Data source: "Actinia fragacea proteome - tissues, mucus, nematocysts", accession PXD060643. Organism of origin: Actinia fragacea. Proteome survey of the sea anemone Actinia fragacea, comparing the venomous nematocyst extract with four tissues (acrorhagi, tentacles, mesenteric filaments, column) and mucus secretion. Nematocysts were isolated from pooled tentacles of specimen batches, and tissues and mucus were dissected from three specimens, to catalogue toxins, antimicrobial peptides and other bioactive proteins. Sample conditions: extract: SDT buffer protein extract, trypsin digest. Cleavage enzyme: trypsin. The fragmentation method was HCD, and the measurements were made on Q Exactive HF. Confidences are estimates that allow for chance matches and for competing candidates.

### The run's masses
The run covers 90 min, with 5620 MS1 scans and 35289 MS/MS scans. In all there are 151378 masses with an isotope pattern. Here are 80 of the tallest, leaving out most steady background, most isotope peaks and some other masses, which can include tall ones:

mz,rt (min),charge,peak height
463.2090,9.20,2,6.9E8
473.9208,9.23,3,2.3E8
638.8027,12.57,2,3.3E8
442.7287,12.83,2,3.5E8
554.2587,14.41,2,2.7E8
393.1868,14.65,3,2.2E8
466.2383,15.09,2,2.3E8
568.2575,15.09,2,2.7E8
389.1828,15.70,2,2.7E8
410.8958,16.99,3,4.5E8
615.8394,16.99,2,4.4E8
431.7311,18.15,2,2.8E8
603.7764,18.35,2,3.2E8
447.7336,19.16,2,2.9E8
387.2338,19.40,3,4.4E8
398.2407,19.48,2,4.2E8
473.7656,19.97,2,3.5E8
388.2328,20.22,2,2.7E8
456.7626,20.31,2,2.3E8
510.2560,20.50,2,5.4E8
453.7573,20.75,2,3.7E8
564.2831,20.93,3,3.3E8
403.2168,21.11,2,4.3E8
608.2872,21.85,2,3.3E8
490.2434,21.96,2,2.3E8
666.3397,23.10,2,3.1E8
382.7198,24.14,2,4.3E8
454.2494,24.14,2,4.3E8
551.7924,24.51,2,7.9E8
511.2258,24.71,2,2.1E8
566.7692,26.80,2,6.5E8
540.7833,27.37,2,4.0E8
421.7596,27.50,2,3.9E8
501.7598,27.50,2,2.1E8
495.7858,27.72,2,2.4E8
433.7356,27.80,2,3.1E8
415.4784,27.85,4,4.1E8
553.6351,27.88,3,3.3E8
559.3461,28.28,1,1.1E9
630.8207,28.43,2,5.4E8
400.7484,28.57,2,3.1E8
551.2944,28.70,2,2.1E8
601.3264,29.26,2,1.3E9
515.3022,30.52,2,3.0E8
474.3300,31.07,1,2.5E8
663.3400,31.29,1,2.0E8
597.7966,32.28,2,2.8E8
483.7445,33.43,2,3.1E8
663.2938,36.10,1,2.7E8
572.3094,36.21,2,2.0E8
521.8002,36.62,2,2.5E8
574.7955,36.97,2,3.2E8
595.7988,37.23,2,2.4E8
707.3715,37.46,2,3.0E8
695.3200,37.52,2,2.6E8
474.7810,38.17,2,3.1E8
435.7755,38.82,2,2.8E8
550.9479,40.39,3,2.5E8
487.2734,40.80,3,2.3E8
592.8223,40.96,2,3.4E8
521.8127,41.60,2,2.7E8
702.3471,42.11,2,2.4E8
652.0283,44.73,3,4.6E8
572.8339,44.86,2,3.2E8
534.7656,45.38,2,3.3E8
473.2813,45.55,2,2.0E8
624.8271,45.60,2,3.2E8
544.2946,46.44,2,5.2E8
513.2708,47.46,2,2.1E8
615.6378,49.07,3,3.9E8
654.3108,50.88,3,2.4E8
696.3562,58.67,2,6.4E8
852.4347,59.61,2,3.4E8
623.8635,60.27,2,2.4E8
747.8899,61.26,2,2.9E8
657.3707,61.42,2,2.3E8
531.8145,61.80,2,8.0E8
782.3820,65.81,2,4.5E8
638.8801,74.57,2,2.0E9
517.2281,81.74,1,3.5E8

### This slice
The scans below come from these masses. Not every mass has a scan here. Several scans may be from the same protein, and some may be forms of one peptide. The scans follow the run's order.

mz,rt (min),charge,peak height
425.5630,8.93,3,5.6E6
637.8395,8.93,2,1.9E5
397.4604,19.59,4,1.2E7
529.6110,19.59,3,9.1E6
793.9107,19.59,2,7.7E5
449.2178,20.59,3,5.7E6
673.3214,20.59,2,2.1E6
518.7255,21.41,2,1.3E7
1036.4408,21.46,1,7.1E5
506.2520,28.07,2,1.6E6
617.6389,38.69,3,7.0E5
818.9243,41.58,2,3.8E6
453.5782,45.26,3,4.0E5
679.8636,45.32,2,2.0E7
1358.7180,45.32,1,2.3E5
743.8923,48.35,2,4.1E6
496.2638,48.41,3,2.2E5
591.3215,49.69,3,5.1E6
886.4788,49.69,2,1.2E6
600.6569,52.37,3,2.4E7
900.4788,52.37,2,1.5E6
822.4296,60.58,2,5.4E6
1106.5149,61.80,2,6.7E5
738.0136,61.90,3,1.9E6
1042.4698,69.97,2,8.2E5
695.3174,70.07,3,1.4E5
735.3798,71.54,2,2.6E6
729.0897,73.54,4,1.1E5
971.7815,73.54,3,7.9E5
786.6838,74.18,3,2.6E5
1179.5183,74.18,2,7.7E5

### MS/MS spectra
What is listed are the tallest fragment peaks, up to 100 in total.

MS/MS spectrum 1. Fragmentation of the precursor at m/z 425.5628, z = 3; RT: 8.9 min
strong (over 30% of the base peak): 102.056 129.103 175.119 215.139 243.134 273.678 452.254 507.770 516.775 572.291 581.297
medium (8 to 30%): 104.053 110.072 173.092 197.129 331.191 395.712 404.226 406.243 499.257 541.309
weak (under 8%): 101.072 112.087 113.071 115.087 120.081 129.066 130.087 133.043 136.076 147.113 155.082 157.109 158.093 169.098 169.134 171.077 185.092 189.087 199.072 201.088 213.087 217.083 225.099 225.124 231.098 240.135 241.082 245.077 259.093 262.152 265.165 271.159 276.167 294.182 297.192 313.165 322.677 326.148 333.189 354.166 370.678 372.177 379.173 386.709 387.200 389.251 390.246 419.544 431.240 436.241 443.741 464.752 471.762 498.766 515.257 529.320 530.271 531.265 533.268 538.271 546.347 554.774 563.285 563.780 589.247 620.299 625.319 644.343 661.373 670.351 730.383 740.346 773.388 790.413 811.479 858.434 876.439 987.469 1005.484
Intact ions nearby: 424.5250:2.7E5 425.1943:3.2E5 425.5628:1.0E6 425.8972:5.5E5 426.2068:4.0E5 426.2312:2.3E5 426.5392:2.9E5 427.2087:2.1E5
Suggested sequence: LEELEDSKRR 99%
Source protein: Myosin heavy chain, striated muscle-like isoform X1 (LOC116299520, A0A6P8IE54, Actinia tenebrosa)
Peak annotations: 102.056 imm. E; 112.087 imm. R-NH3; 157.109 y1-H2O; 158.093 y1-NH3; 175.119 y1; 215.139 a2; 217.083 internal ED-CO; 225.124 b2-H2O; 231.098 internal EE-CO; 241.082 internal EE-H2O; 243.134 b2; 245.077 internal ED; 259.093 internal EE; 265.165 y4-NH3 2+; 273.678 y4 2+; 322.677 y5-NH3 2+; 331.191 y5 2+; 354.166 b3-H2O; 372.177 b3; 386.709 y6-H2O 2+; 387.200 y6-NH3 2+; 395.712 y6 2+; 443.741 y7-NH3 2+; 452.254 y7 2+; 507.770 y8-H2O 2+; 516.775 y8 2+; 529.320 y4-NH3; 546.347 y4; 572.291 y9-H2O 2+; 581.297 y9 2+; 644.343 y5-NH3; 661.373 y5; 773.388 y6-NH3; 790.413 y6

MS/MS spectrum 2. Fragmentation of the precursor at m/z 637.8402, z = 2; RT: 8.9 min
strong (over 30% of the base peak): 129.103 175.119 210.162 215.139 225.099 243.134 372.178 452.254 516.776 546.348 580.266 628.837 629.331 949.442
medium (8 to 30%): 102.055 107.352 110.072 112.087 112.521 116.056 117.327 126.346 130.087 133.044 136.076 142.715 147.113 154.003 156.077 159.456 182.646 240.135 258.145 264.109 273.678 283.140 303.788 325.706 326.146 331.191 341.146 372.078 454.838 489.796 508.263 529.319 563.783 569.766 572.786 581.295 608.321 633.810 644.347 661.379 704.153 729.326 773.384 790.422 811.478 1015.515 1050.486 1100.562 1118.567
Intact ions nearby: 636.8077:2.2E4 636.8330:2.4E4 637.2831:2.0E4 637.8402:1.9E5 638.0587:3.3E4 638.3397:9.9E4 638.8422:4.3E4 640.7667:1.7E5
The same neutral mass as scan 1, at another charge and at about the same time. Recurring here: scan 1's y1, y4, y5, y5 2+, y6, y7 2+, y8 2+ and y9 2+.
Suggested sequence: LEELEDSKRR 99%
Source protein: Myosin heavy chain, striated muscle-like isoform X1 (LOC116299520, A0A6P8IE54, Actinia tenebrosa)
Peak annotations: 102.055 imm. E; 112.087 imm. R-NH3; 175.119 y1; 215.139 a2; 243.134 b2; 331.191 y5 2+; 372.178 b3; 452.254 y7 2+; 508.263 y8-NH3 2+; 516.776 y8 2+; 529.319 y4-NH3; 546.348 y4; 572.786 y9-NH3 2+; 581.295 y9 2+; 628.837 parent-H2O 2+; 629.331 parent-NH3 2+; 644.347 y5-NH3; 661.379 y5; 729.326 b6; 773.384 y6-NH3; 790.422 y6; 1015.515 y8-NH3; 1100.562 b9

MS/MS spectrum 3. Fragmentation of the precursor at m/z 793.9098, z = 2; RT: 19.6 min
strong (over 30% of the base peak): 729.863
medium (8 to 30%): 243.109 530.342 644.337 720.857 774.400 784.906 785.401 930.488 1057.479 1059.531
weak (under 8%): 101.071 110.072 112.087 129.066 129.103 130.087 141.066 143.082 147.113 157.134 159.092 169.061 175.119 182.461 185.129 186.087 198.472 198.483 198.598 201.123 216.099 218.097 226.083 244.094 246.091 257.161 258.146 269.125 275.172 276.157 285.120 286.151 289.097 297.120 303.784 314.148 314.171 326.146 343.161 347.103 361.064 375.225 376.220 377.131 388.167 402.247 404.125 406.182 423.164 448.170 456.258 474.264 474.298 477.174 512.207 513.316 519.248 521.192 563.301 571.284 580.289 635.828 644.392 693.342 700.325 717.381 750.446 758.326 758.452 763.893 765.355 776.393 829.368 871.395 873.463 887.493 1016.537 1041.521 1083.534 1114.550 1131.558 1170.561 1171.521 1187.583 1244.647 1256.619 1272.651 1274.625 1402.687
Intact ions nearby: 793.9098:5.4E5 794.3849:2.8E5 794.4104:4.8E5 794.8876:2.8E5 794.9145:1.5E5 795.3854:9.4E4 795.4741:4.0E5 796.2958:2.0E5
Suggested sequence: LADRDEEIDNLRK 99%
Source protein: Myosin heavy chain, striated muscle-like isoform X1 (LOC116299520, A0A6P8IE54, Actinia tenebrosa)
Peak annotations: 112.087 imm. R-NH3; 129.103 y1-H2O; 130.087 y1-NH3; 147.113 y1; 157.134 a2; 185.129 b2; 343.161 internal IDN; 406.182 b7-H2O 2+; 456.258 b4; 513.316 y4-NH3; 530.342 y4; 571.284 b5; 635.828 y10-NH3 2+; 644.337 y10 2+; 693.342 y11-NH3 2+; 700.325 b6; 720.857 b12 2+; 758.452 y6; 784.906 parent-H2O 2+; 785.401 parent-NH3 2+; 829.368 b7; 887.493 y7; 1016.537 y8; 1057.479 b9; 1131.558 y9; 1171.521 b10; 1402.687 y11

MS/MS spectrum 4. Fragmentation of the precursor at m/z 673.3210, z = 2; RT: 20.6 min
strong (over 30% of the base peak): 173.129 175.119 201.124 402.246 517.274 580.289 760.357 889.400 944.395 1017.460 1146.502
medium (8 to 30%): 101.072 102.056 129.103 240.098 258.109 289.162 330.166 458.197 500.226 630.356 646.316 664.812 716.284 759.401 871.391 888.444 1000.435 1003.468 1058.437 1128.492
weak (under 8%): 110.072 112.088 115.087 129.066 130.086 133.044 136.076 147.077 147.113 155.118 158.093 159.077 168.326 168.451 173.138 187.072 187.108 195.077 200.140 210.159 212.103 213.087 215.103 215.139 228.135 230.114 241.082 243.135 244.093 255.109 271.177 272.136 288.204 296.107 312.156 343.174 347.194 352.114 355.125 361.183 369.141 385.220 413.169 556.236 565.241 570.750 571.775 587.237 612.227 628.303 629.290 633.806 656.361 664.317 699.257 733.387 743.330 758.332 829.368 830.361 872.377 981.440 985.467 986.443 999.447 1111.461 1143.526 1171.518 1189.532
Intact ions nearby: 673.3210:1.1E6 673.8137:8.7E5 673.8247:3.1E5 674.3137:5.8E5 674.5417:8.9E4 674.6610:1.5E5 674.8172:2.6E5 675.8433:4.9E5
Suggested sequence: ADRDEEIDNLR 99%
Source protein: Myosin heavy chain, striated muscle-like isoform X1 (LOC116299520, A0A6P8IE54, Actinia tenebrosa)
Peak annotations: 102.056 imm. E; 112.088 imm. R-NH3; 158.093 y1-NH3; 159.077 a2; 175.119 y1; 187.072 b2; 271.177 y2-NH3; 288.204 y2; 343.174 b3; 385.220 y3-NH3; 402.246 y3; 458.197 b4; 517.274 y4; 571.775 y9-NH3 2+; 580.289 y9 2+; 587.237 b5; 629.290 y10-NH3 2+; 630.356 y5; 664.317 parent-H2O 2+; 664.812 parent-NH3 2+; 699.257 b6-NH3; 716.284 b6; 759.401 y6; 829.368 b7; 888.444 y7; 944.395 b8; 985.467 y8-H2O; 986.443 y8-NH3; 1003.468 y8; 1058.437 b9; 1143.526 a10; 1171.518 b10

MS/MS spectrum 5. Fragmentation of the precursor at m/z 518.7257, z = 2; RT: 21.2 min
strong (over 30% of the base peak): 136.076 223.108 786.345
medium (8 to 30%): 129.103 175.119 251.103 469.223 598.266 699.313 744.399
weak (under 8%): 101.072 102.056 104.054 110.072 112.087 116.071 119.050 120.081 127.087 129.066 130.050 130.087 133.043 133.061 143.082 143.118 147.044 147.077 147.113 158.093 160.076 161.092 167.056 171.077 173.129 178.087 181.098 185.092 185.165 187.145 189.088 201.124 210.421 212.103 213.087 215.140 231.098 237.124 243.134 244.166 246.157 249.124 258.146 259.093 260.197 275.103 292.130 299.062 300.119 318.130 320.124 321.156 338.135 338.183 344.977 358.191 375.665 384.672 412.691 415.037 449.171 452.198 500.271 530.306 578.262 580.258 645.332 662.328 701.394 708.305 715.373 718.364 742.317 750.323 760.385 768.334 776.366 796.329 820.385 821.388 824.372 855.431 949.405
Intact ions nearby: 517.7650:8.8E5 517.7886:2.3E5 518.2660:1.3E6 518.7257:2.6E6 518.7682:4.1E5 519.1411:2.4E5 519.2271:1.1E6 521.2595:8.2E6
Suggested sequence: SYSTEMYR 99%
Source protein: Myosin heavy chain, striated muscle-like isoform X1 (LOC116299520, A0A6P8IE54, Actinia tenebrosa)
Peak annotations: 102.056 imm. E; 104.054 imm. M; 112.087 imm. R-NH3; 136.076 imm. Y; 158.093 y1-NH3; 161.092 internal ST-CO; 171.077 internal ST-H2O; 175.119 y1; 189.088 internal ST; 213.087 internal TE-H2O; 223.108 a2; 231.098 internal TE; 251.103 b2; 300.119 internal STE-H2O; 318.130 internal STE; 320.124 b3-H2O; 321.156 y2-NH3; 338.135 b3; 338.183 y2; 384.672 y6-H2O 2+; 449.171 internal STEM; 452.198 y3-NH3; 469.223 y3; 580.258 y4-H2O; 598.266 y4; 699.313 y5; 768.334 y6-H2O; 786.345 y6; 949.405 y7

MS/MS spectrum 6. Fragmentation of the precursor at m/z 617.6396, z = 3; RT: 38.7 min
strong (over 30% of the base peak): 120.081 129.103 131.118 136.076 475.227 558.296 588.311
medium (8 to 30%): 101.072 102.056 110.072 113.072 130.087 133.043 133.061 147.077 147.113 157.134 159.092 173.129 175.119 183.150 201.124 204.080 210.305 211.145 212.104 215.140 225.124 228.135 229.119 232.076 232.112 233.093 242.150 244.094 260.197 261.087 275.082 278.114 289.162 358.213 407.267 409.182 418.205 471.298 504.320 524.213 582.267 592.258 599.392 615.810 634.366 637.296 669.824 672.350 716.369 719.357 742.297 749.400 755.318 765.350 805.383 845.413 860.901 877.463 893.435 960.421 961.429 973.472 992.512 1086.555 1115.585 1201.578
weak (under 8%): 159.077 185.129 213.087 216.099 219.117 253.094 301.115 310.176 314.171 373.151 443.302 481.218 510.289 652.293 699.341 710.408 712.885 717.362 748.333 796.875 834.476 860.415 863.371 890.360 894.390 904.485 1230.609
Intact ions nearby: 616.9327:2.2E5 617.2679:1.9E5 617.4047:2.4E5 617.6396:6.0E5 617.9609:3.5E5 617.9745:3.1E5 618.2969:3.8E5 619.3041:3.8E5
Suggested sequence: LQGDVHDLQEQLGEGGR 99%
Source protein: Myosin heavy chain, striated muscle-like isoform X1 (LOC116299520, A0A6P8IE54, Actinia tenebrosa)
Peak annotations: 101.072 imm. Q; 102.056 imm. E; 110.072 imm. H; 175.119 y1; 225.124 b2-NH3; 242.150 b2; 244.094 internal GEG; 289.162 y3; 301.115 internal QGD; 409.182 internal GDVH; 418.205 y4; 475.227 y5; 588.311 y6; 669.824 y12 2+; 699.341 y7-NH3; 716.369 y7; 717.362 b13 2+; 719.357 y13 2+; 748.333 b7-NH3; 765.350 b7; 796.875 y15-NH3 2+; 805.383 y15 2+; 845.413 y8; 860.901 y16-NH3 2+; 973.472 y9; 1086.555 y10; 1201.578 y11

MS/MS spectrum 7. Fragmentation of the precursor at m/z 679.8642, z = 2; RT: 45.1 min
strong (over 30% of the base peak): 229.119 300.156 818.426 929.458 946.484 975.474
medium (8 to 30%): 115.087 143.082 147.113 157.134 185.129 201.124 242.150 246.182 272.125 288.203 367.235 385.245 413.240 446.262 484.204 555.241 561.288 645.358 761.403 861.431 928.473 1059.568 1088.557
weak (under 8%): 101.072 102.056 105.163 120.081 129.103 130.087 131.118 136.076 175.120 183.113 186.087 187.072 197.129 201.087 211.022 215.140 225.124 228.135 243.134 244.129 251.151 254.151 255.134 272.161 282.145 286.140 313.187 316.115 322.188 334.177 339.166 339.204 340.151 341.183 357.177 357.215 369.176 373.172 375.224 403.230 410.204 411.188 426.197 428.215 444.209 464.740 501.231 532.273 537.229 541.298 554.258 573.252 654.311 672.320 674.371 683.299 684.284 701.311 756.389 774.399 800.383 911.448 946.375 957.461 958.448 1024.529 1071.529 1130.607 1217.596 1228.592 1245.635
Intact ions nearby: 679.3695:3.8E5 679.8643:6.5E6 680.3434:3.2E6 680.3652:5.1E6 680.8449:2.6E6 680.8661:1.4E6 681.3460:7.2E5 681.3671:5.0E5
Suggested sequence: LDALQGSLDAEVK 99%
Source protein: Myosin heavy chain, striated muscle-like isoform X1 (LOC116299520, A0A6P8IE54, Actinia tenebrosa)
Peak annotations: 101.072 imm. Q; 102.056 imm. E; 129.103 y1-H2O; 130.087 y1-NH3; 147.113 y1; 157.134 internal AL-CO; 185.129 internal AL; 186.087 internal QG; 187.072 internal DA; 201.087 internal AE; 201.124 a2; 229.119 b2; 242.150 internal LQ; 246.182 y2; 272.161 a3; 282.145 b3-H2O; 300.156 b3; 313.187 internal ALQ; 316.115 internal DAE; 357.215 y3-H2O; 373.172 internal GSLD; 375.224 y3; 385.245 a4; 413.240 b4; 428.215 internal DALQ; 446.262 y4; 464.740 y9-H2O 2+; 541.298 b5; 561.288 y5; 674.371 y6; 761.403 y7; 818.426 y8; 928.473 y9-H2O; 929.458 y9-NH3; 946.484 y9; 1059.568 y10; 1130.607 y11; 1245.635 y12

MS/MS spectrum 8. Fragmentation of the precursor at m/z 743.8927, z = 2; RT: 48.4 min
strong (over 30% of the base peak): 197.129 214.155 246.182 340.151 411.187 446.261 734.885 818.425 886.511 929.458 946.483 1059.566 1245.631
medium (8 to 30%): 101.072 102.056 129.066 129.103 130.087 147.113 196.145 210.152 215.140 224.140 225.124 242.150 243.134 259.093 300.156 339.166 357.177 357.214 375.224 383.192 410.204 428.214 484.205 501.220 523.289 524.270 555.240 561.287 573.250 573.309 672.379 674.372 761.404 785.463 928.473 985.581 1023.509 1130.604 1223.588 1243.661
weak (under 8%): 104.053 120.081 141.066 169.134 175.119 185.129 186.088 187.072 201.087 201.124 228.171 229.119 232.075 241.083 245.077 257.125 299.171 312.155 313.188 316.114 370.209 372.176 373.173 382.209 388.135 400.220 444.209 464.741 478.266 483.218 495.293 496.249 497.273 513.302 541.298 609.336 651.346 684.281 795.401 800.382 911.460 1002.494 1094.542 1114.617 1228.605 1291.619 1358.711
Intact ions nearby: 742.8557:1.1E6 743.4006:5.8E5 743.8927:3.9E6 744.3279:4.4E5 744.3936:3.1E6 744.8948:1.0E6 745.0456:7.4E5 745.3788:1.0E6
Relative to scan 7, this peptide measures about 128.06 Da heavier. The peaks in common include scan 7's y5, y6, y7, y8, y9, y10, y11 and y12. Shifted by that mass: scan 7's b2 to 357.177 (b3 here), b3 to 428.214 (b4 here), b4 to 541.298 (b5 here).
Suggested sequence: QLDALQGSLDAEVK 99%
Source protein: Myosin heavy chain, striated muscle-like isoform X1 (LOC116299520, A0A6P8IE54, Actinia tenebrosa)
Peak annotations: 101.072 a1; 102.056 imm. E; 129.103 y1-H2O; 130.087 y1-NH3; 147.113 y1; 185.129 internal AL; 186.088 internal QG; 187.072 internal DA; 201.087 internal AE; 201.124 internal SL; 214.155 a2; 224.140 b2-H2O; 225.124 b2-NH3; 228.171 y2-H2O; 229.119 internal LD; 242.150 b2; 246.182 y2; 299.171 internal LQG; 300.156 internal LDA; 313.188 internal ALQ; 316.114 internal DAE; 339.166 b3-H2O; 340.151 b3-NH3; 357.177 b3; 357.214 y3-H2O; 370.209 internal ALQG; 373.173 internal GSLD; 375.224 y3; 400.220 a4; 410.204 b4-H2O; 411.187 b4-NH3; 428.214 b4; 446.261 y4; 464.741 y9-H2O 2+; 513.302 a5; 523.289 b5-H2O; 524.270 b5-NH3; 541.298 b5; 561.287 y5; 651.346 b6-H2O; 674.372 y6; 734.885 parent-H2O 2+; 761.404 y7; 795.401 b8-H2O; 818.425 y8; 928.473 y9-H2O; 929.458 y9-NH3; 946.483 y9; 1023.509 b10-H2O; 1059.566 y10; 1094.542 b11-H2O; 1130.604 y11; 1223.588 b12-H2O; 1228.605 y12-NH3; 1245.631 y12; 1358.711 y13

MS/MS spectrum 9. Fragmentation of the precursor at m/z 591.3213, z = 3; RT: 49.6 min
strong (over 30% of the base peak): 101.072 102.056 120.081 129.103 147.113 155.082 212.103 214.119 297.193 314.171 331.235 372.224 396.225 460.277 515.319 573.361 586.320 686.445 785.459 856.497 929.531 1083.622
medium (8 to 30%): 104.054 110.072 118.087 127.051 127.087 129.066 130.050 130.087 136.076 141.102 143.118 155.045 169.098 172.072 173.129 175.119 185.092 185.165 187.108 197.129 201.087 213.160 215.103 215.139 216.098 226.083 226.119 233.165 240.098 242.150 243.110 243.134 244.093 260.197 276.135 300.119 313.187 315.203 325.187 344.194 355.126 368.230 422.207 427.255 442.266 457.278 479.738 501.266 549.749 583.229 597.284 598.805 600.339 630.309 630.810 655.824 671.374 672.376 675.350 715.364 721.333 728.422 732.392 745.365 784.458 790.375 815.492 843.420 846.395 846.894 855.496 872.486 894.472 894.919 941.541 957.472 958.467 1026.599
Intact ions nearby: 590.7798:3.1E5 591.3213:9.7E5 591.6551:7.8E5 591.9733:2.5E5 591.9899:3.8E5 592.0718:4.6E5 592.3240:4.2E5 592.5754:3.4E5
Suggested sequence: KNTLEEQNELLEALK 99%
Source protein: Myosin heavy chain, striated muscle-like isoform X1 (LOC116299520, A0A6P8IE54, Actinia tenebrosa)
Peak annotations: 101.072 imm. Q; 102.056 imm. E; 129.103 y1-H2O; 130.087 y1-NH3; 147.113 y1; 226.119 b2-NH3; 260.197 y2; 314.171 internal LEA; 331.235 y3; 344.194 b3; 427.255 internal LLEA; 442.266 y4-H2O; 457.278 b4; 460.277 y4; 573.361 y5; 586.320 b5; 686.445 y6; 715.364 b6; 815.492 y7; 843.420 b7; 929.531 y8; 957.472 b8

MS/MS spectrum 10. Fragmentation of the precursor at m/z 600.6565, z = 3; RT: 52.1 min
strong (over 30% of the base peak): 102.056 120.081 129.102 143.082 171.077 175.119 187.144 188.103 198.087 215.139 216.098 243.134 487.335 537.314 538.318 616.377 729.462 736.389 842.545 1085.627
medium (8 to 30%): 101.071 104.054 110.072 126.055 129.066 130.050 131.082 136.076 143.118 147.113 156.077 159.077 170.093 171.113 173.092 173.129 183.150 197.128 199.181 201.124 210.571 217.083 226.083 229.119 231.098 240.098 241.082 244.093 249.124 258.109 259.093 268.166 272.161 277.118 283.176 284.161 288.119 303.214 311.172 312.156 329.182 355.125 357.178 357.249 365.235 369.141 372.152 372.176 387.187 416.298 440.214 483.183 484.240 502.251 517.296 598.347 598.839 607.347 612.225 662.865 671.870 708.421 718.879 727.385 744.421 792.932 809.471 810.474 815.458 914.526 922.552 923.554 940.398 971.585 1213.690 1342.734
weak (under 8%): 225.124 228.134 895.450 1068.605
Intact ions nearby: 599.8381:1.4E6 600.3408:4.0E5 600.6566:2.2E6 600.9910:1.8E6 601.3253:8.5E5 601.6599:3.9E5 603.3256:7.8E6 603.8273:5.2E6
Suggested sequence: NTLEEQNELLEALKR 99%
Source protein: Myosin heavy chain, striated muscle-like isoform X1 (LOC116299520, A0A6P8IE54, Actinia tenebrosa)
Peak annotations: 101.071 imm. Q; 102.056 imm. E; 175.119 y1; 187.144 internal TL-CO; 188.103 a2; 197.128 internal TL-H2O; 198.087 b2-H2O; 215.139 internal TL; 216.098 b2; 225.124 internal LE-H2O; 226.083 internal NE-H2O; 231.098 internal EE-CO; 240.098 internal EQ-H2O; 241.082 internal EE-H2O; 243.134 internal LE; 244.093 internal NE; 258.109 internal EQ; 259.093 internal EE; 303.214 y2; 311.172 b3-H2O; 312.156 b3-NH3; 329.182 b3; 357.178 internal NEL; 365.235 y6 2+; 372.152 internal EQN; 372.176 internal LEE; 416.298 y3; 440.214 b4-H2O; 487.335 y4; 598.347 y10-H2O 2+; 598.839 y10-NH3 2+; 607.347 y10 2+; 616.377 y5; 662.865 y11-H2O 2+; 671.870 y11 2+; 727.385 y12-H2O 2+; 729.462 y6; 736.389 y12 2+; 792.932 y13 2+; 842.545 y7; 940.398 b8-H2O; 971.585 y8; 1068.605 y9-NH3; 1085.627 y9; 1213.690 y10; 1342.734 y11

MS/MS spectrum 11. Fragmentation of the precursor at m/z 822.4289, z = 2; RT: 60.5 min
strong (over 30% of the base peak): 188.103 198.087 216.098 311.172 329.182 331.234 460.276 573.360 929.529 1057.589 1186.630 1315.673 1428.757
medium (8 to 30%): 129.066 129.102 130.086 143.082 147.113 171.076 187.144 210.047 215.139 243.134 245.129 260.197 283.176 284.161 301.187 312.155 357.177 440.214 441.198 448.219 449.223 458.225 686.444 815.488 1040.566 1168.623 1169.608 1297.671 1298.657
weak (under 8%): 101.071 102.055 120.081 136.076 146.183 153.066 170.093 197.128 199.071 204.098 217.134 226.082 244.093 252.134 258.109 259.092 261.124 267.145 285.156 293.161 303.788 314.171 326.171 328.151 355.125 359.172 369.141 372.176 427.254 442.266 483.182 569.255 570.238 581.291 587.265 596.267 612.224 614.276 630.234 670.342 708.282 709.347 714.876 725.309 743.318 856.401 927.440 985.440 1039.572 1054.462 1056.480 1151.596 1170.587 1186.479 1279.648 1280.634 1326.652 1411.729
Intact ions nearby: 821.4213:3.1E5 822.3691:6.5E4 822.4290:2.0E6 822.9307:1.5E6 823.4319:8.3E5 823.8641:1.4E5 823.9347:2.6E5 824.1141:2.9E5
Relative to scan 9, the neutral mass is about 128.10 Da lighter. Shared peaks include that scan's y1, y2, y3, y4, y5, y6, y7 and y8. Shifted by that mass: that scan's b3 to 216.098 (b2 here), b4 to 329.182 (b3 here), b5 to 458.225 (b4 here), b6 to 587.265 (b5 here).
Suggested sequence: NTLEEQNELLEALK 99%
Source protein: Myosin heavy chain, striated muscle-like isoform X1 (LOC116299520, A0A6P8IE54, Actinia tenebrosa)
Peak annotations: 101.071 imm. Q; 102.055 imm. E; 129.102 y1-H2O; 130.086 y1-NH3; 147.113 y1; 187.144 internal TL-CO; 188.103 a2; 197.128 internal TL-H2O; 198.087 b2-H2O; 199.071 b2-NH3; 215.139 internal TL; 216.098 b2; 226.082 internal NE-H2O; 243.134 internal LE; 244.093 internal NE; 258.109 internal EQ; 259.092 internal EE; 260.197 y2; 301.187 a3; 311.172 b3-H2O; 312.155 b3-NH3; 314.171 internal LEA; 329.182 b3; 331.234 y3; 357.177 internal NEL; 372.176 internal LEE; 427.254 internal LLEA; 440.214 b4-H2O; 441.198 b4-NH3; 442.266 y4-H2O; 458.225 b4; 460.276 y4; 569.255 b5-H2O; 570.238 b5-NH3; 573.360 y5; 587.265 b5; 686.444 y6; 714.876 y12 2+; 815.488 y7; 929.529 y8; 1039.572 y9-H2O; 1040.566 y9-NH3; 1054.462 b9-NH3; 1057.589 y9; 1168.623 y10-H2O; 1169.608 y10-NH3; 1186.630 y10; 1297.671 y11-H2O; 1298.657 y11-NH3; 1315.673 y11; 1411.729 y12-NH3; 1428.757 y12

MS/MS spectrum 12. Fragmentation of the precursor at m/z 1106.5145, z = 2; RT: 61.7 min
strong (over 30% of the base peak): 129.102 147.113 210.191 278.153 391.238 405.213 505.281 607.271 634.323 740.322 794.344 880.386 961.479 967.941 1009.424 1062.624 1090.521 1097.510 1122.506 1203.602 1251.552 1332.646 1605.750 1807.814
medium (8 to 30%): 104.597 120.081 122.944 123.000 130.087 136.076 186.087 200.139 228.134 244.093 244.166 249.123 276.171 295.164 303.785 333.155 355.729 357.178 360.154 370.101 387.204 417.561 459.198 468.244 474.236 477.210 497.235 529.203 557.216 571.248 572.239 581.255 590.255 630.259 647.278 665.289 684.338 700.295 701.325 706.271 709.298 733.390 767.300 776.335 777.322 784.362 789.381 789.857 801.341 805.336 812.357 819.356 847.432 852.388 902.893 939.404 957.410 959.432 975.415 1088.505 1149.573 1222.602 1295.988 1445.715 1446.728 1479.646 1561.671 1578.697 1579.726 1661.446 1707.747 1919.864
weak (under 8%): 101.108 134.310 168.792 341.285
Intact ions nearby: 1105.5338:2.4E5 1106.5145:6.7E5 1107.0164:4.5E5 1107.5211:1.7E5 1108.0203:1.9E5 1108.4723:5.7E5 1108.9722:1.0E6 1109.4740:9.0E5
Suggested sequence: KFESDC[Carbamidomethyl]IELENNVENLMK 99%
Source protein: Myosin heavy chain, striated muscle-like isoform X1 (LOC116299520, A0A6P8IE54, Actinia tenebrosa)
Peak annotations: 101.108 a1; 120.081 imm. F; 129.102 y1-H2O; 130.087 y1-NH3; 147.113 y1; 200.139 internal NL-CO; 228.134 internal NL; 244.093 internal EN; 276.171 b2; 278.153 y2; 357.178 internal LEN; 387.204 b3-H2O; 391.238 y3; 405.213 b3; 474.236 b4-H2O; 505.281 y4; 607.271 b5; 634.323 y5; 733.390 y6; 740.322 b12 2+; 767.300 b6; 789.857 b13 2+; 847.432 y7; 852.388 y14-NH3 2+; 880.386 b7; 902.893 b15-NH3 2+; 959.432 b16-NH3 2+; 961.479 y8; 967.941 b16 2+; 1009.424 b8; 1090.521 y9; 1097.510 parent-H2O 2+; 1122.506 b9; 1203.602 y10; 1251.552 b10; 1332.646 y11; 1445.715 y12; 1446.728 y12 M+1; 1479.646 b12; 1561.671 b13-NH3; 1578.697 b13; 1605.750 y13; 1707.747 b14; 1807.814 y15

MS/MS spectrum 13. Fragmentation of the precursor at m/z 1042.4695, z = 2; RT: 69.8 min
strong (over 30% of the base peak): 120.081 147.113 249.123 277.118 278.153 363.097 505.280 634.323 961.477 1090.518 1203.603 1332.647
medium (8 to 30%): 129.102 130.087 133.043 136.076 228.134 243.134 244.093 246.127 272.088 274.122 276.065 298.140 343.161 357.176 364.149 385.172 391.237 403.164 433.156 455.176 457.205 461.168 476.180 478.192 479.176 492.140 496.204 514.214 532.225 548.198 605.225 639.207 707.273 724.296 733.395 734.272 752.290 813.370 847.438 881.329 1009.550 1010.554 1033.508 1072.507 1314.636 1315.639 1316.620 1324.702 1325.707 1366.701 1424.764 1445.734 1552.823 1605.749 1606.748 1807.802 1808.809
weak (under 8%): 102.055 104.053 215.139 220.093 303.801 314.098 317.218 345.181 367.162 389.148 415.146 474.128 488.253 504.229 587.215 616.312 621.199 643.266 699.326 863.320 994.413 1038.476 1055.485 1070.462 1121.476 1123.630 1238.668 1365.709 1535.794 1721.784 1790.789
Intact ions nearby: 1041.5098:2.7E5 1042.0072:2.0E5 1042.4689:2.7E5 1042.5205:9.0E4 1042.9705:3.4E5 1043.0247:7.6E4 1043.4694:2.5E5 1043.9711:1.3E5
Relative to scan 12, the neutral mass is about 128.09 Da lighter. Shared peaks include scan 12's y7, y8, y9, y10, y11, y12, y13 and y15. Shifted by that mass: that scan's b3 to 277.118 (b2 here), b5 to 479.176 (b4 here), b6 to 639.207 (b5 here), b7 to 752.290 (b6 here), b8 to 881.329 (b7 here).
Suggested sequence: FESDC[Carbamidomethyl]IELENNVENLMK 99%
Source protein: Myosin heavy chain, striated muscle-like isoform X1 (LOC116299520, A0A6P8IE54, Actinia tenebrosa)
Peak annotations: 102.055 imm. E; 104.053 imm. M; 120.081 imm. F; 129.102 y1-H2O; 130.087 y1-NH3; 133.043 imm. C(cam); 147.113 y1; 215.139 internal IE-CO; 228.134 internal NL; 243.134 internal IE; 244.093 internal EN; 246.127 internal C[Carbamidomethyl]I-CO; 249.123 a2; 274.122 internal C[Carbamidomethyl]I; 276.065 internal DC[Carbamidomethyl]; 277.118 b2; 278.153 y2; 343.161 internal NVE; 357.176 internal LEN; 363.097 internal SDC[Carbamidomethyl]; 364.149 b3; 389.148 internal DC[Carbamidomethyl]I; 391.237 y3; 403.164 internal C[Carbamidomethyl]IE; 457.205 internal ENNV; 461.168 b4-H2O; 476.180 internal SDC[Carbamidomethyl]I; 479.176 b4; 488.253 y4-NH3; 492.140 internal ESDC[Carbamidomethyl]; 505.280 y4; 616.312 y5-H2O; 621.199 b5-H2O; 634.323 y5; 639.207 b5; 724.296 a6; 733.395 y6; 734.272 b6-H2O; 752.290 b6; 847.438 y7; 863.320 b7-H2O; 881.329 b7; 961.477 y8; 994.413 b8; 1072.507 y9-H2O; 1090.518 y9; 1203.603 y10; 1314.636 y11-H2O; 1315.639 y11-H2O M+1; 1332.647 y11; 1445.734 y12; 1605.749 y13; 1606.748 y13 M+1; 1790.789 y15-NH3; 1807.802 y15; 1808.809 y15 M+1

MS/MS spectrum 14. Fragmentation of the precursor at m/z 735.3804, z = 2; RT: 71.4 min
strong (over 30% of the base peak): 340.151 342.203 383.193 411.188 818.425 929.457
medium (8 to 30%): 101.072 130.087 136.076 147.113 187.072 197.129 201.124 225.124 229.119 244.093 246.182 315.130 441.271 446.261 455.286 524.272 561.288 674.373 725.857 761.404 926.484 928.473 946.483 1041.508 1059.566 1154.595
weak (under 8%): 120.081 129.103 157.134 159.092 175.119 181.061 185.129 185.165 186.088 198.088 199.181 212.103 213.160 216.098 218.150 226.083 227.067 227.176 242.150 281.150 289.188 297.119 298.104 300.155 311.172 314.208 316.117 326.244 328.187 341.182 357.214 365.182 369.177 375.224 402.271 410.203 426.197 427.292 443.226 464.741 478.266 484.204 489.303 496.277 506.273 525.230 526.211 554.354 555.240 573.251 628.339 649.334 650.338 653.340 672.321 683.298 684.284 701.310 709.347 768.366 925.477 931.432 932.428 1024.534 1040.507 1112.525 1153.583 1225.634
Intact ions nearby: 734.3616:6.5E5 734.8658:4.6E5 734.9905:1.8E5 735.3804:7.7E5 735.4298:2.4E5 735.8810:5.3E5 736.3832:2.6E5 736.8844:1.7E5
Compared with scan 8, this peptide measures about 17.02 Da lighter. The peaks in common include that scan's y3, y4, y5, y6, y7, y8, y9 and y10. Shifted by that mass: that scan's b2 to 225.124, b3 to 340.151, b4 to 411.188, b5 to 524.272.
Suggested sequence: [Gln->pyro-Glu]-QLDALQGSLDAEVK 99%
Source protein: Myosin heavy chain, striated muscle-like isoform X1 (LOC116299520, A0A6P8IE54, Actinia tenebrosa)
Peak annotations: 101.072 imm. Q; 129.103 y1-H2O; 130.087 y1-NH3; 147.113 y1; 157.134 internal AL-CO; 185.129 internal AL; 186.088 internal QG; 187.072 internal DA; 197.129 a2; 201.124 internal SL; 225.124 b2; 229.119 internal LD; 242.150 internal LQ; 246.182 y2; 298.104 internal DAE-H2O; 300.155 internal LDA; 316.117 internal DAE; 340.151 b3; 357.214 y3-H2O; 375.224 y3; 383.193 a4; 411.188 b4; 446.261 y4; 464.741 y9-H2O 2+; 496.277 a5; 524.272 b5; 561.288 y5; 674.373 y6; 709.347 b7; 761.404 y7; 818.425 y8; 928.473 y9-H2O; 929.457 y9-NH3; 946.483 y9; 1059.566 y10

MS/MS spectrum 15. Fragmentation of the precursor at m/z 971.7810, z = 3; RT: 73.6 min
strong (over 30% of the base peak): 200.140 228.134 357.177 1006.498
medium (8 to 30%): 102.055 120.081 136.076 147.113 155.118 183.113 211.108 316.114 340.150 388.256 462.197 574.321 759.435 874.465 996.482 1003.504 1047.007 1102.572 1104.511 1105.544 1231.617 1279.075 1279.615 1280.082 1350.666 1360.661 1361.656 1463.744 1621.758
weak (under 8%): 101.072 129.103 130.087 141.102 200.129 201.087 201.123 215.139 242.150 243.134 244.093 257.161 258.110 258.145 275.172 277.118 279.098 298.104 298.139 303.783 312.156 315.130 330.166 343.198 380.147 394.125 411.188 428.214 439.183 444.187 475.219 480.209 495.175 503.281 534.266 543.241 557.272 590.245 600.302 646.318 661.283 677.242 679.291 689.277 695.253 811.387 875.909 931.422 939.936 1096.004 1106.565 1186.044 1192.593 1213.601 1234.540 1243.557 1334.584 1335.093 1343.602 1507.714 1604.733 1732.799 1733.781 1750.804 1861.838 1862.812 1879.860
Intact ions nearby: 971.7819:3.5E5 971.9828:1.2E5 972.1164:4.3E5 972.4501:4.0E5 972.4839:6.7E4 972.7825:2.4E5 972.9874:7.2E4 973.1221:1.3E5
Suggested sequence: NLEADYDTLQENFEEVEDGKADIQK 99%
Source protein: Myosin heavy chain, striated muscle-like isoform X1 (LOC116299520, A0A6P8IE54, Actinia tenebrosa)
Peak annotations: 101.072 imm. Q; 102.055 imm. E; 120.081 imm. F; 129.103 y1-H2O; 130.087 y1-NH3; 136.076 imm. Y; 147.113 y1; 200.140 a2; 201.087 internal EA; 211.108 b2-NH3; 215.139 internal TL; 228.134 b2; 242.150 internal LQ; 243.134 internal LE; 244.093 internal EN; 257.161 y2-H2O; 258.110 internal QE; 258.145 y2-NH3; 275.172 y2; 277.118 internal FE; 279.098 internal DY; 298.104 internal EAD-H2O; 312.156 internal DTL-H2O; 316.114 internal EAD; 330.166 internal DTL; 340.150 b3-NH3; 343.198 y6-NH3 2+; 357.177 b3; 380.147 internal YDT; 388.256 y3; 394.125 internal DYD; 411.188 b4-NH3; 428.214 b4; 495.175 internal DYDT; 503.281 y4; 543.241 b5; 574.321 y5; 689.277 b6-NH3; 759.435 y7; 811.387 y14 2+; 874.465 y8; 875.909 y15 2+; 931.422 y16-NH3 2+; 939.936 y16 2+; 996.482 y17 2+; 1003.504 y9; 1047.007 y18 2+; 1096.004 y19-NH3 2+; 1102.572 y10; 1104.511 y19 2+; 1186.044 y20 2+; 1213.601 y11-H2O; 1231.617 y11; 1243.557 y21 2+; 1279.075 y22 2+; 1334.584 y23-H2O 2+; 1335.093 y23-NH3 2+; 1343.602 y23 2+; 1360.661 y12; 1361.656 y12 M+1; 1507.714 y13; 1604.733 y14-NH3; 1621.758 y14; 1732.799 y15-H2O; 1733.781 y15-NH3; 1750.804 y15; 1861.838 y16-NH3

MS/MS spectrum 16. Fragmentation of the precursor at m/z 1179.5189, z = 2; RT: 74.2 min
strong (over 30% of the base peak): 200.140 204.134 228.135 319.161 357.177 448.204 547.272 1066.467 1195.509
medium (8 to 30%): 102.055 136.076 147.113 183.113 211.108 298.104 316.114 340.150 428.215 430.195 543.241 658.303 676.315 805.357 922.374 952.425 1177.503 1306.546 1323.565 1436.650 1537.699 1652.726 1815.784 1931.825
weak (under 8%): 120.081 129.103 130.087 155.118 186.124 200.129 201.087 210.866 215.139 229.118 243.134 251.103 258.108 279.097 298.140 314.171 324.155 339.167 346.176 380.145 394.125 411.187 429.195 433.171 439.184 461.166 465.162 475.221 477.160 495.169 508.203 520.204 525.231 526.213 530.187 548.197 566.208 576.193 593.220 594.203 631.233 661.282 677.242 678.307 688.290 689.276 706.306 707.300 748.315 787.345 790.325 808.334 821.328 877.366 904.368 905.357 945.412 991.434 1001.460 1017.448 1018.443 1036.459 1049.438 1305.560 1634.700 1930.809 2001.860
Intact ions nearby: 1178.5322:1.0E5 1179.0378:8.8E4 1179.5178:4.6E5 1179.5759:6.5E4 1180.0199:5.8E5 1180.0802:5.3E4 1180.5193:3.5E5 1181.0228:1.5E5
Against scan 15, this peptide measures about 555.30 Da lighter. Recurring here: that scan's b2, b3, b4, b5 and y1. Shifted by that mass: that scan's y7 to 204.134 (y2 here), y8 to 319.161 (y3 here), y9 to 448.204 (y4 here), y10 to 547.272 (y5 here), y11 to 676.315 (y6 here).
Suggested sequence: NLEADYDTLQENFEEVEDGK 99%
Source protein: Myosin heavy chain, striated muscle-like isoform X1 (LOC116299520, A0A6P8IE54, Actinia tenebrosa)
Peak annotations: 102.055 imm. E; 120.081 imm. F; 129.103 y1-H2O; 130.087 y1-NH3; 136.076 imm. Y; 147.113 y1; 186.124 y2-H2O; 200.140 a2; 201.087 internal EA; 204.134 y2; 211.108 b2-NH3; 215.139 internal TL; 228.135 b2; 229.118 internal EV; 243.134 internal LE; 251.103 internal DY-CO; 258.108 internal QE; 279.097 internal DY; 298.104 internal EAD-H2O; 314.171 internal LEA; 316.114 internal EAD; 319.161 y3; 339.167 b3-H2O; 340.150 b3-NH3; 357.177 b3; 380.145 internal YDT; 394.125 internal DYD; 411.187 b4-NH3; 428.215 b4; 429.195 internal LEAD; 430.195 y4-H2O; 448.204 y4; 465.162 internal ADYD; 495.169 internal DYDT; 520.204 internal ENFE; 525.231 b5-H2O; 526.213 b5-NH3; 543.241 b5; 547.272 y5; 658.303 y6-H2O; 676.315 y6; 678.307 a6; 688.290 b6-H2O; 689.276 b6-NH3; 706.306 b6; 787.345 y7-H2O; 805.357 y7; 821.328 b7; 904.368 b8-H2O; 905.357 b8-NH3; 922.374 b8; 952.425 y8; 1017.448 b9-H2O; 1018.443 b9-NH3; 1049.438 y9-NH3; 1066.467 y9; 1177.503 y10-H2O; 1195.509 y10; 1305.560 y11-H2O; 1306.546 y11-NH3; 1323.565 y11; 1436.650 y12; 1537.699 y13; 1634.700 y14-H2O; 1652.726 y14; 1815.784 y15; 1930.809 y16; 1931.825 y16 M+1; 2001.860 y17

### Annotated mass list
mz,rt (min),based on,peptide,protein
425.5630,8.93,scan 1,LEELEDSKRR,"Myosin heavy chain, striated muscle-like isoform X1 (A0A6P8IE54)"
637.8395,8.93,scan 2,LEELEDSKRR,"Myosin heavy chain, striated muscle-like isoform X1 (A0A6P8IE54)"
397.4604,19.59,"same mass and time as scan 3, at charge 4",LADRDEEIDNLRK,"Myosin heavy chain, striated muscle-like isoform X1 (A0A6P8IE54)"
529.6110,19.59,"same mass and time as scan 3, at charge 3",LADRDEEIDNLRK,"Myosin heavy chain, striated muscle-like isoform X1 (A0A6P8IE54)"
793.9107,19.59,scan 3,LADRDEEIDNLRK,"Myosin heavy chain, striated muscle-like isoform X1 (A0A6P8IE54)"
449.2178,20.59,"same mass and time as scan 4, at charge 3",ADRDEEIDNLR,"Myosin heavy chain, striated muscle-like isoform X1 (A0A6P8IE54)"
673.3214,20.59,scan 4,ADRDEEIDNLR,"Myosin heavy chain, striated muscle-like isoform X1 (A0A6P8IE54)"
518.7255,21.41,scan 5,SYSTEMYR,"Myosin heavy chain, striated muscle-like isoform X1 (A0A6P8IE54)"
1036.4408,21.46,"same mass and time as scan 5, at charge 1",SYSTEMYR,"Myosin heavy chain, striated muscle-like isoform X1 (A0A6P8IE54)"
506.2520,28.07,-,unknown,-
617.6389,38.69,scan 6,LQGDVHDLQEQLGEGGR,"Myosin heavy chain, striated muscle-like isoform X1 (A0A6P8IE54)"
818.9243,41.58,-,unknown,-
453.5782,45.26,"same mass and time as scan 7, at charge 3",LDALQGSLDAEVK,"Myosin heavy chain, striated muscle-like isoform X1 (A0A6P8IE54)"
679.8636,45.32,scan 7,LDALQGSLDAEVK,"Myosin heavy chain, striated muscle-like isoform X1 (A0A6P8IE54)"
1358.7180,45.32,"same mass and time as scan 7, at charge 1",LDALQGSLDAEVK,"Myosin heavy chain, striated muscle-like isoform X1 (A0A6P8IE54)"
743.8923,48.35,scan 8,QLDALQGSLDAEVK,"Myosin heavy chain, striated muscle-like isoform X1 (A0A6P8IE54)"
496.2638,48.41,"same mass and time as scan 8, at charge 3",QLDALQGSLDAEVK,"Myosin heavy chain, striated muscle-like isoform X1 (A0A6P8IE54)"
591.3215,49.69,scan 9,KNTLEEQNELLEALK,"Myosin heavy chain, striated muscle-like isoform X1 (A0A6P8IE54)"
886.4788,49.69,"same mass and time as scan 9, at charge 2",KNTLEEQNELLEALK,"Myosin heavy chain, striated muscle-like isoform X1 (A0A6P8IE54)"
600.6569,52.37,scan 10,NTLEEQNELLEALKR,"Myosin heavy chain, striated muscle-like isoform X1 (A0A6P8IE54)"
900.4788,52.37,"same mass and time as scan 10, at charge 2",NTLEEQNELLEALKR,"Myosin heavy chain, striated muscle-like isoform X1 (A0A6P8IE54)"
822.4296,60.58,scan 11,NTLEEQNELLEALK,"Myosin heavy chain, striated muscle-like isoform X1 (A0A6P8IE54)"
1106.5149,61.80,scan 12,KFESDC[Carbamidomethyl]IELENNVENLMK,"Myosin heavy chain, striated muscle-like isoform X1 (A0A6P8IE54)"
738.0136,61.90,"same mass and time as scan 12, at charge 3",KFESDC[Carbamidomethyl]IELENNVENLMK,"Myosin heavy chain, striated muscle-like isoform X1 (A0A6P8IE54)"
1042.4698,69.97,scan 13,FESDC[Carbamidomethyl]IELENNVENLMK,"Myosin heavy chain, striated muscle-like isoform X1 (A0A6P8IE54)"
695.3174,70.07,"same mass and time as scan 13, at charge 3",FESDC[Carbamidomethyl]IELENNVENLMK,"Myosin heavy chain, striated muscle-like isoform X1 (A0A6P8IE54)"
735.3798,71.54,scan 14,[Gln->pyro-Glu]-QLDALQGSLDAEVK,"Myosin heavy chain, striated muscle-like isoform X1 (A0A6P8IE54)"
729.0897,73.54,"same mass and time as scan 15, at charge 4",NLEADYDTLQENFEEVEDGKADIQK,"Myosin heavy chain, striated muscle-like isoform X1 (A0A6P8IE54)"
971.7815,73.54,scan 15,NLEADYDTLQENFEEVEDGKADIQK,"Myosin heavy chain, striated muscle-like isoform X1 (A0A6P8IE54)"
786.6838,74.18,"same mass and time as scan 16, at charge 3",NLEADYDTLQENFEEVEDGK,"Myosin heavy chain, striated muscle-like isoform X1 (A0A6P8IE54)"
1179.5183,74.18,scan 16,NLEADYDTLQENFEEVEDGK,"Myosin heavy chain, striated muscle-like isoform X1 (A0A6P8IE54)"

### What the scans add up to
- Scans 1, 2, 3, 4, 5, 6, 7, 8, 9, 10, 11, 12, 13, 14, 15 and 16: 14 peptides of Myosin heavy chain, striated muscle-like isoform X1 (LOC116299520, A0A6P8IE54, Actinia tenebrosa). These scans cover residues 1325-1349, 1373-1382, 1466-1473, 1475-1490, 1495-1511, 1566-1578, 1583-1596 and 1607-1624 of its 1948 residues.